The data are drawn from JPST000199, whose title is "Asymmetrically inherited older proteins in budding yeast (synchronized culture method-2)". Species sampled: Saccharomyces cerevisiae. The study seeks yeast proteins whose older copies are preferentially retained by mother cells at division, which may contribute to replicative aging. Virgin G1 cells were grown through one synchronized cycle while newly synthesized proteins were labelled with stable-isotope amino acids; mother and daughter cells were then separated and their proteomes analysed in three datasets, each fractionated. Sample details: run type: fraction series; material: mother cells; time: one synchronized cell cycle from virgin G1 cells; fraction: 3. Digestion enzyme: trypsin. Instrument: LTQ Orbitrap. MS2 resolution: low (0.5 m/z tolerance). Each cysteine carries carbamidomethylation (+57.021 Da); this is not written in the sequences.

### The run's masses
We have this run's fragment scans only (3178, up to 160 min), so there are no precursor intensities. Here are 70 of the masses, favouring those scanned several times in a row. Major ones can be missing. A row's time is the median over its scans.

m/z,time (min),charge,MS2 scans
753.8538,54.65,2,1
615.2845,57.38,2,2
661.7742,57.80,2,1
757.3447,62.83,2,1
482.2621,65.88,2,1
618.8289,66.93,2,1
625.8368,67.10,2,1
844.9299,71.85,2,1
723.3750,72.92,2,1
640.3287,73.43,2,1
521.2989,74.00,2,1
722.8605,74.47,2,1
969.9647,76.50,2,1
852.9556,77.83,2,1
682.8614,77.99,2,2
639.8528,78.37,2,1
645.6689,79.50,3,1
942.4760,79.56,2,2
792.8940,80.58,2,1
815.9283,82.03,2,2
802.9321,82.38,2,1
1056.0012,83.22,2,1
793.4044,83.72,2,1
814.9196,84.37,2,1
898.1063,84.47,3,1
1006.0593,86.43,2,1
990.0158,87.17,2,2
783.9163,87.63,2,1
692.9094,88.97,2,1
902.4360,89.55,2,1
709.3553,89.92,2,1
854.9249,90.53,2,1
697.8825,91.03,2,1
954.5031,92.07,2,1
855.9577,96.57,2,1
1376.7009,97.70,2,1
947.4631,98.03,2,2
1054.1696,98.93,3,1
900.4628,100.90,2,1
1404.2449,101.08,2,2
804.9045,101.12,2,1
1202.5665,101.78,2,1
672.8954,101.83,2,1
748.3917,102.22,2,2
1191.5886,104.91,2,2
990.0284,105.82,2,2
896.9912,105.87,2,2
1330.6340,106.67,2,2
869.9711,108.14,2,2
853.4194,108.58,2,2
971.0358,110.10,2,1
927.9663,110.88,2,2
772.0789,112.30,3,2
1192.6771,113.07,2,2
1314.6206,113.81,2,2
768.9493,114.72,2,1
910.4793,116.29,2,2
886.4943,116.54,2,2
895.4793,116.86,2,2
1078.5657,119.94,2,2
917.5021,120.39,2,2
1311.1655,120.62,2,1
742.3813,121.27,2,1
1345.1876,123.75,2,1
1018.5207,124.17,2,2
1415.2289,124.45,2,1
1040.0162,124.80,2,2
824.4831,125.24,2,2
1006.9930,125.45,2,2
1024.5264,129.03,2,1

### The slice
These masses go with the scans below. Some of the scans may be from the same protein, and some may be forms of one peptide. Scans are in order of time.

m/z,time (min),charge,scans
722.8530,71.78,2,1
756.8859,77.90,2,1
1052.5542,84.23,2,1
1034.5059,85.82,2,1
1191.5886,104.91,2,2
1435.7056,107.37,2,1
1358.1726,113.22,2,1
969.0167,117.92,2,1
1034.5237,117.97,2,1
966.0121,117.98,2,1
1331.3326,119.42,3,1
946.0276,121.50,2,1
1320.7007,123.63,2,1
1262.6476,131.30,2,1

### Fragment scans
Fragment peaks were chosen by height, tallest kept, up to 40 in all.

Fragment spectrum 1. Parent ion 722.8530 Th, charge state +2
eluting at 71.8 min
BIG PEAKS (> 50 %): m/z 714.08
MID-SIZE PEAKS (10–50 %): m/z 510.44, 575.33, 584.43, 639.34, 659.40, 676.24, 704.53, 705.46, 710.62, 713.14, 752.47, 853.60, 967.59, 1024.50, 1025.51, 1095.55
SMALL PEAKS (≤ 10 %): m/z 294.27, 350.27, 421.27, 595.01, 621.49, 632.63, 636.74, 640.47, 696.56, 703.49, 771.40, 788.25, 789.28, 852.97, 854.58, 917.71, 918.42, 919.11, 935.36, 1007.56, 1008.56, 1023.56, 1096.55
Ion assignments:
* 294.27 = y2+
* 510.44 = y4+
* 639.34 = y5+
* 752.47 = y6+
* 853.60 = y7+
* 967.59 = y8+
* 1024.50 = y9+
* 1095.55 = y10+
* 350.27 = b3+
* 421.27 = b4+
* 935.36 = b9+
* 621.49 = y5-H2O+
* 1007.56 = y9-NH3+
* 575.33 = b6-NH3+
* 676.24 = b7-NH3+
* 788.25 = b8-H2O+
* 789.28 = b8-NH3+
* 918.42 = b9-NH3+
* 714.08 = precursor-H2O++
* 640.47 = y5+ isotope
* 854.58 = y7+ isotope
* 1025.51 = y9+ isotope
* 1096.55 = y10+ isotope
First choice: YGEAGNTIESELR[+6.0201] (0.99)

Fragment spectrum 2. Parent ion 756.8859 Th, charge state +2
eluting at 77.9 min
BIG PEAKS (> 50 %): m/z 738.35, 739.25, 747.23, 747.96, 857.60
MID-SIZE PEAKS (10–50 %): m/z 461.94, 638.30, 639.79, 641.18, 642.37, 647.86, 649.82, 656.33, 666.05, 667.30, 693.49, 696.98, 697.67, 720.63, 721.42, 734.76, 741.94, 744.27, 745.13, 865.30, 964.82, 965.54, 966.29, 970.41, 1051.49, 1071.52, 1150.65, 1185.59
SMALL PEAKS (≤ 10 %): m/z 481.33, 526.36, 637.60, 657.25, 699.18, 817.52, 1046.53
Ion assignments:
* 481.33 = y4+
* 857.60 = y7+
* 970.41 = y8+
* 1071.52 = y9+
* 1185.59 = y10+
* 649.82 = y11++
* 656.33 = b6+
* 526.36 = b5-NH3+
* 638.30 = b6-H2O+
* 747.96 = precursor-H2O++
* 657.25 = b6+ isotope
First choice: DVINTICSENTLK[+6.0201] (0.99)

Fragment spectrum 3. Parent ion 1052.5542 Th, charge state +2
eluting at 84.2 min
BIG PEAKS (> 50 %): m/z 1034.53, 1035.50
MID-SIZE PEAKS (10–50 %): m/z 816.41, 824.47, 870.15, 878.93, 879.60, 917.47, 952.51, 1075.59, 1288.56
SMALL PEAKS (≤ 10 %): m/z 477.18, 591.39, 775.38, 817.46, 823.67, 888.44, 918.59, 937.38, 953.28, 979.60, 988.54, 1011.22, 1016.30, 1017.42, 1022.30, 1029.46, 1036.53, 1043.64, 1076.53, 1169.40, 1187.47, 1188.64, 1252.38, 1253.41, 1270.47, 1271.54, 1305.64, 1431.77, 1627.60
Ion assignments:
* 477.18 = y4+
* 591.39 = y5+
* 816.41 = y7+
* 917.47 = y8+
* 988.54 = y9+
* 1075.59 = y10+
* 1431.77 = y13+
* 878.93 = y16++
* 952.51 = y17++
* 1029.46 = b9+
* 1187.47 = b11+
* 1288.56 = b12+
* 870.15 = y16-H2O++
* 1169.40 = b11-H2O+
* 1270.47 = b12-H2O+
* 888.44 = a8+
* 1043.64 = precursor-H2O++
* 817.46 = y7+ isotope
* 918.59 = y8+ isotope
* 1076.53 = y10+ isotope
First choice: VTFPIDQDISATPQNPNLK[+6.0201] (0.99)

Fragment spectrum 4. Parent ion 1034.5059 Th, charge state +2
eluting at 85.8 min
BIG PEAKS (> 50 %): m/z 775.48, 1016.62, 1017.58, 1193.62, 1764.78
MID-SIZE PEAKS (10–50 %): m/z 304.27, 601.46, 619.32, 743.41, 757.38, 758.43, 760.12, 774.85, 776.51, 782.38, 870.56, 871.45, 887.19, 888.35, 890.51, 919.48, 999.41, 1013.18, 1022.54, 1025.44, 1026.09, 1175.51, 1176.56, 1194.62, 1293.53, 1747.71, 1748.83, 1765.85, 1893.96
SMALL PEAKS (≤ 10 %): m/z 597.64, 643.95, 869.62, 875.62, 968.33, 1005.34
Ion assignments:
* 304.27 = y2+
* 775.48 = y6+
* 890.51 = y7+
* 1193.62 = y10+
* 597.64 = y10++
* 875.62 = b8+
* 1022.54 = b9+
* 1293.53 = b12+
* 1764.78 = b16+
* 1893.96 = b17+
* 757.38 = y6-H2O+
* 743.41 = b7-NH3+
* 619.32 = a6+
* 1025.44 = precursor-H2O++
* 776.51 = y6+ isotope
* 1194.62 = y10+ isotope
* 1765.85 = b16+ isotope
First choice: NVYVGNIDFVGDSLRDER (0.90)

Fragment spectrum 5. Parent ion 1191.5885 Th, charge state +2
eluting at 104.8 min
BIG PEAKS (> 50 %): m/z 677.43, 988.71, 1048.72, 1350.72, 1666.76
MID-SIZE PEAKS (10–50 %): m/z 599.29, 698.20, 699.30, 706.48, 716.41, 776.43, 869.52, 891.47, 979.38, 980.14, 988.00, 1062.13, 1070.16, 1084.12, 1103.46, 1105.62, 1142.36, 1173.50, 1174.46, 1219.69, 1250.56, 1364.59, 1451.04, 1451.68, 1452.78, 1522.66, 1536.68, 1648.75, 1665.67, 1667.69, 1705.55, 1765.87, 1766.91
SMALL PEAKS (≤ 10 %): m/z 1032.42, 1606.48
Ion assignments:
* 1103.46 = y9+
* 1250.56 = y10+
* 1364.59 = y11+
* 1451.68 = y12+
* 1522.66 = y13+
* 1666.76 = y15+
* 1765.87 = y16+
* 988.71 = y18++
* 1070.16 = y19++
* 716.41 = b6+
* 1648.75 = y15-H2O+
* 599.29 = b5-H2O+
* 698.20 = b6-H2O+
* 699.30 = b6-NH3+
* 1452.78 = y12+ isotope
* 1667.69 = y15+ isotope
* 1766.91 = y16+ isotope
First choice: ENYPIVGSASNFDLYFNNAIK[+6.0201] (0.90)

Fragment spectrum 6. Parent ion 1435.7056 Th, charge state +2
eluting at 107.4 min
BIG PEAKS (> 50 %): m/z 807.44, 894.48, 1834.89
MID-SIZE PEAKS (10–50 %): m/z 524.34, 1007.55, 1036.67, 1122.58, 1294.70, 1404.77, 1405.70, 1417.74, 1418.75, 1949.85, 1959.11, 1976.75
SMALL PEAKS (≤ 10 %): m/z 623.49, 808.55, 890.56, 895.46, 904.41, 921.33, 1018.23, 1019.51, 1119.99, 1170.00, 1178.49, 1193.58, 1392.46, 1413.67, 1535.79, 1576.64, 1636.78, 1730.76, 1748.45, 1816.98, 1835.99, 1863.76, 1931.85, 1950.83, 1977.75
Ion assignments:
* 524.34 = y3+
* 623.49 = y4+
* 807.44 = y6+
* 894.48 = y7+
* 1007.55 = y8+
* 1122.58 = y9+
* 1193.58 = y10+
* 1294.70 = y11+
* 1535.79 = y13+
* 1636.78 = y14+
* 1834.89 = y16+
* 1949.85 = y17+
* 1178.49 = y20++
* 921.33 = b8+
* 1036.67 = b9+
* 1576.64 = b14+
* 1863.76 = b17+
* 1976.75 = b18+
* 1404.77 = y12-H2O+
* 1405.70 = y12-NH3+
* 1816.98 = y16-H2O+
* 1931.85 = y17-H2O+
* 904.41 = b8-NH3+
* 1018.23 = b9-H2O+
* 1019.51 = b9-NH3+
* 1730.76 = b16-H2O+
* 1959.11 = b18-H2O+
* 808.55 = y6+ isotope
* 895.46 = y7+ isotope
* 1835.99 = y16+ isotope
* 1950.83 = y17+ isotope
* 1977.75 = b18+ isotope
First choice: ISNTVQFMDPTTLQTADLSPSVYWR (0.99)

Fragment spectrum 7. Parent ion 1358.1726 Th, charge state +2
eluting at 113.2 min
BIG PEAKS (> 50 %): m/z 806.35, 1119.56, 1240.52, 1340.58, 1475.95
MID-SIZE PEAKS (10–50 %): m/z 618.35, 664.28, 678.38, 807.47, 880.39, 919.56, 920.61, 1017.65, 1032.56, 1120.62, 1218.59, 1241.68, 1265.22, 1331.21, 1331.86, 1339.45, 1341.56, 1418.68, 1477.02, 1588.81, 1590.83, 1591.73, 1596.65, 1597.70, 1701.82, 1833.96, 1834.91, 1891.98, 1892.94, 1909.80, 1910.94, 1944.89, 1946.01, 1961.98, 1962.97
Ion assignments:
* 618.35 = y5+
* 806.35 = y7+
* 919.56 = y8+
* 1032.56 = y9+
* 1119.56 = y10+
* 1218.59 = y11+
* 1331.86 = y12+
* 1418.68 = y13+
* 1475.95 = y14+
* 1590.83 = y15+
* 1833.96 = y17+
* 1961.98 = y18+
* 1265.22 = y24++
* 1240.52 = b11+
* 1596.65 = b15+
* 1909.80 = b18+
* 1701.82 = y16-H2O+
* 1944.89 = y18-NH3+
* 1891.98 = b18-H2O+
* 807.47 = y7+ isotope
* 920.61 = y8+ isotope
* 1120.62 = y10+ isotope
* 1241.68 = b11+ isotope
* 1477.02 = y14+ isotope
* 1591.73 = y15+ isotope
* 1597.70 = b15+ isotope
* 1834.91 = y17+ isotope
* 1910.94 = b18+ isotope
* 1946.01 = y18-NH3+ isotope
* 1962.97 = y18+ isotope
First choice: WPGATQIQNEDGSLVSLIGMSVEQR (0.99)

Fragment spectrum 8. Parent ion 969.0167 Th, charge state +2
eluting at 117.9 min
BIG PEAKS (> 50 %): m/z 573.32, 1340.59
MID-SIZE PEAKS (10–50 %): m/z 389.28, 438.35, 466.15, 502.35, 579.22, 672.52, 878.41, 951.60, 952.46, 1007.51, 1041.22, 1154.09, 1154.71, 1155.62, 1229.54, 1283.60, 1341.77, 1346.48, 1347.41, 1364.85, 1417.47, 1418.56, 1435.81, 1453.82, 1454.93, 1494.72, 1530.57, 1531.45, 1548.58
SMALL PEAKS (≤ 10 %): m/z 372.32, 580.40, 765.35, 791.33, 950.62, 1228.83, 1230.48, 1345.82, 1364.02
Ion assignments:
* 791.33 = y7+
* 878.41 = y8+
* 1007.51 = y9+
* 1154.71 = y10+
* 1283.60 = y11+
* 1340.59 = y12+
* 1453.82 = y13+
* 466.15 = b5-H2O+
* 765.35 = b8-H2O+
* 579.22 = b6-H2O+ or y5+
* 1155.62 = y10+ isotope
* 1341.77 = y12+ isotope
* 1454.93 = y13+ isotope
First choice: EPSGIIGEFESLVAIQNK[+6.0201] (0.90)

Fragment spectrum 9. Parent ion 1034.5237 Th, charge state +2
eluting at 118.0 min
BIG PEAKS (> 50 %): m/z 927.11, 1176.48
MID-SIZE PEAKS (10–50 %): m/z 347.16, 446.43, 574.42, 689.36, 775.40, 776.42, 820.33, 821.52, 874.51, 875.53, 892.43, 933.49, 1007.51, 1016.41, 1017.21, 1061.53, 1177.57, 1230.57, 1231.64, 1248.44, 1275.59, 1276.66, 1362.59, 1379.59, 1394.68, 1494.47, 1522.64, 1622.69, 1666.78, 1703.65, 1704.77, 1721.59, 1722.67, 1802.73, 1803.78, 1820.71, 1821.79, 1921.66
Ion assignments: nothing assigned
First choice: no reliable match

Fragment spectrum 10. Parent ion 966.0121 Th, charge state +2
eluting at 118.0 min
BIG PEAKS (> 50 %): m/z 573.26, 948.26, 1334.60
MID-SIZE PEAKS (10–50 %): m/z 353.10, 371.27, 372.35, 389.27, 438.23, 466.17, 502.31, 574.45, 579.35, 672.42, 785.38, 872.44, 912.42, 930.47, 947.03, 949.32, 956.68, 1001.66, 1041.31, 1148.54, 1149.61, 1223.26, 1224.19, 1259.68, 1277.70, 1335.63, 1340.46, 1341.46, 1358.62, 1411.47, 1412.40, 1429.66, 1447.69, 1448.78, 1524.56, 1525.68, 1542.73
Against scan 8, this peptide measures about 6.01 Da lighter. Moved by the same mass: scan 8's y7+ to 785.38, y8+ to 872.44, y9+ to 1001.66, y10+ to 1148.54, y11+ to 1277.70.
Ion assignments:
* 389.27 = y3+
* 502.31 = y4+
* 573.26 = y5+
* 672.42 = y6+
* 785.38 = y7+
* 872.44 = y8+
* 1001.66 = y9+
* 1148.54 = y10+
* 1277.70 = y11+
* 1334.60 = y12+
* 1447.69 = y13+
* 930.47 = b9+
* 1358.62 = b13+
* 1429.66 = b14+
* 1542.73 = b15+
* 353.10 = b4-H2O+
* 466.17 = b5-H2O+
* 579.35 = b6-H2O+
* 912.42 = b9-H2O+
* 371.27 = b4+ or y3-H2O+
* 1259.68 = b12+ or y11-H2O+
* 574.45 = y5+ isotope
* 1149.61 = y10+ isotope
* 1335.63 = y12+ isotope
* 1448.78 = y13+ isotope
First choice: EPSGIIGEFESLVAIQNK (0.99)

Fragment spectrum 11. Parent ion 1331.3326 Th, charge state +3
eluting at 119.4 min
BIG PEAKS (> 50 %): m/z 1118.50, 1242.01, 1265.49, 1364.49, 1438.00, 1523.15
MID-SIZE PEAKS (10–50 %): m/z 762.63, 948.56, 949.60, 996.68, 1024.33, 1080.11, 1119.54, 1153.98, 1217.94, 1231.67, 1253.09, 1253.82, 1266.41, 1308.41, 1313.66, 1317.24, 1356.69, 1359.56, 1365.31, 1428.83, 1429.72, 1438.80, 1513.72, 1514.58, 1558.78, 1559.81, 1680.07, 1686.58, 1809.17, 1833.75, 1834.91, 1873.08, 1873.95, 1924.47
Ion assignments:
* 948.56 = y8+
* 1118.50 = y10+
* 1231.67 = y11+
* 1359.56 = y12+
* 1558.78 = y14+
* 1686.58 = y15+
* 1833.75 = y16+
* 1364.49 = y25++
* 1242.01 = y33+++
* 1265.49 = b11+
* 1080.11 = b20++
* 1153.98 = b21++
* 1217.94 = b22++
* 1253.09 = b23++
* 1317.24 = b24++
* 1438.00 = b26++
* 1523.15 = b28++
* 1680.07 = b31++
* 1873.08 = b34++
* 1308.41 = b24-H2O++
* 1428.83 = b26-H2O++
* 1513.72 = b28-H2O++
* 949.60 = y8+ isotope
* 1119.54 = y10+ isotope
* 1266.41 = b11+ isotope
* 1559.81 = y14+ isotope
* 1834.91 = y16+ isotope
First choice: GPDPEVYQHEIPGGQLTNLLFQAQQLGLGEQWAETK (0.90)

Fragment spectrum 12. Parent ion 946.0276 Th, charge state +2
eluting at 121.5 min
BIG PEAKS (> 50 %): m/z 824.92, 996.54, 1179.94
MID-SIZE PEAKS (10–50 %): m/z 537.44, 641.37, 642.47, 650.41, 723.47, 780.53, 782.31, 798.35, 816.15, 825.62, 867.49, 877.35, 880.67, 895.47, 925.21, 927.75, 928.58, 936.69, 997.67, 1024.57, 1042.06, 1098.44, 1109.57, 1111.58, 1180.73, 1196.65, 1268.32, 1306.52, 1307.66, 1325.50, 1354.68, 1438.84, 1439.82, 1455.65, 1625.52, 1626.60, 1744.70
Ion assignments:
* 537.44 = y5+
* 723.47 = y6+
* 780.53 = y7+
* 867.49 = y8+
* 996.54 = y9+
* 1109.57 = y10+
* 1196.65 = y11+
* 1438.84 = y13+
* 824.92 = y15++
* 782.31 = b7+
* 895.47 = b8+
* 1024.57 = b9+
* 1111.58 = b10+
* 1354.68 = b12+
* 1455.65 = b13+
* 816.15 = y15-H2O++
* 880.67 = y16-H2O++
* 997.67 = y9+ isotope
* 1439.82 = y13+ isotope
First choice: IEPIIESIESGWTGILK[+6.0201] (0.99)

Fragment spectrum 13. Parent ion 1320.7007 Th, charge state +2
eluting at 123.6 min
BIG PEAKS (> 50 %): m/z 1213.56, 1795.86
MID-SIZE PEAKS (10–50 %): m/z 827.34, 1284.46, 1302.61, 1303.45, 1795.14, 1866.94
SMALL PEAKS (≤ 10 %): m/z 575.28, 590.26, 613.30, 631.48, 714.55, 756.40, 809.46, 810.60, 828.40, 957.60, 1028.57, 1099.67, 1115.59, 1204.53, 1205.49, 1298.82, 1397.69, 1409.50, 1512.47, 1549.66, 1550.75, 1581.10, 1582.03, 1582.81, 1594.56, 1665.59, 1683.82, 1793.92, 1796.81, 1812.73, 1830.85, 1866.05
Ion assignments:
* 810.60 = y7+
* 957.60 = y8+
* 1028.57 = y9+
* 1099.67 = y10+
* 1213.56 = y11+
* 1284.46 = y12+
* 1397.69 = y13+
* 1795.86 = y16+
* 1866.94 = y17+
* 1115.59 = y20++
* 1683.82 = b16+
* 1830.85 = b17+
* 756.40 = b7-H2O+
* 827.34 = b8-H2O+
* 1796.81 = y16+ isotope
First choice: TIPVSIYAPWDIANAAFTLDTVQK[+6.0201] (0.90)

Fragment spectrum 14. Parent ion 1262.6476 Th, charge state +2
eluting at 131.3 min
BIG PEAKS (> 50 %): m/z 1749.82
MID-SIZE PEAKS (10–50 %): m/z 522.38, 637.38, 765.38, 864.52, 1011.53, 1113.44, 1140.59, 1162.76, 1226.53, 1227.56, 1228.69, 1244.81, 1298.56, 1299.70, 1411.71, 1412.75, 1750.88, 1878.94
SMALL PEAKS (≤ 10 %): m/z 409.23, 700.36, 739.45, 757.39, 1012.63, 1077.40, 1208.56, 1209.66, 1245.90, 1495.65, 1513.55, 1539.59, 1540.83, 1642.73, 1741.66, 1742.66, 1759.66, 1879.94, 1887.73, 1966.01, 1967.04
Ion assignments:
* 409.23 = y3+
* 522.38 = y4+
* 637.38 = y5+
* 765.38 = y6+
* 864.52 = y7+
* 1011.53 = y8+
* 1140.59 = y9+
* 1227.56 = y10+
* 1298.56 = y11+
* 1411.71 = y12+
* 1539.59 = y13+
* 1749.82 = y15+
* 1878.94 = y16+
* 1966.01 = y17+
* 1077.40 = y19++
* 1162.76 = y21++
* 1113.44 = b11+
* 1226.53 = b12+
* 1513.55 = b15+
* 1759.66 = b17+
* 1887.73 = b18+
* 757.39 = b8-H2O+
* 1208.56 = b12-H2O+
* 1495.65 = b15-H2O+
* 1642.73 = b16-H2O+
* 1012.63 = y8+ isotope
* 1228.69 = y10+ isotope
* 1299.70 = y11+ isotope
* 1412.75 = y12+ isotope
* 1750.88 = y15+ isotope
* 1879.94 = y16+ isotope
* 1967.04 = y17+ isotope
First choice: ISGLTSSEPLQLASEFVQDLSFR (0.99)

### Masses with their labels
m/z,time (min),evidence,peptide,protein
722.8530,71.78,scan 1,YGEAGNTIESELR[+6.0201],NUP157
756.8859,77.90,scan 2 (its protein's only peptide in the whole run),DVINTICSENTLK[+6.0201],HOG1 (rests on one peptide)
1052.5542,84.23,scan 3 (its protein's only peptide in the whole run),VTFPIDQDISATPQNPNLK[+6.0201],SDT1 (rests on one peptide)
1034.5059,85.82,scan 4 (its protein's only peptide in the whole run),NVYVGNIDFVGDSLRDER,MRN1 (rests on one peptide)
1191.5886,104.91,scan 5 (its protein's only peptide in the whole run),ENYPIVGSASNFDLYFNNAIK[+6.0201],HHO1 (rests on one peptide)
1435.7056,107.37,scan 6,ISNTVQFMDPTTLQTADLSPSVYWR,NMD3
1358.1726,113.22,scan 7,WPGATQIQNEDGSLVSLIGMSVEQR,RPA190
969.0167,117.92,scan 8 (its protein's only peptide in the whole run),EPSGIIGEFESLVAIQNK[+6.0201],YOL057W (rests on one peptide)
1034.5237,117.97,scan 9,unassigned,-
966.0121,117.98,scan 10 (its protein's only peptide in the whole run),EPSGIIGEFESLVAIQNK,YOL057W (rests on one peptide)
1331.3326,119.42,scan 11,GPDPEVYQHEIPGGQLTNLLFQAQQLGLGEQWAETK,PYC2 (or a close relative)
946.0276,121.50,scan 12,IEPIIESIESGWTGILK[+6.0201],DSE4
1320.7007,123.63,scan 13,TIPVSIYAPWDIANAAFTLDTVQK[+6.0201],TMA108
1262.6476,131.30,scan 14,ISGLTSSEPLQLASEFVQDLSFR,NUP157

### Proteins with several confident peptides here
- Scans 1 and 14: 2 peptides of Nucleoporin NUP157 (NUP157, P40064). These scans cover residues 62-74 and 82-104 of its 1391 residues.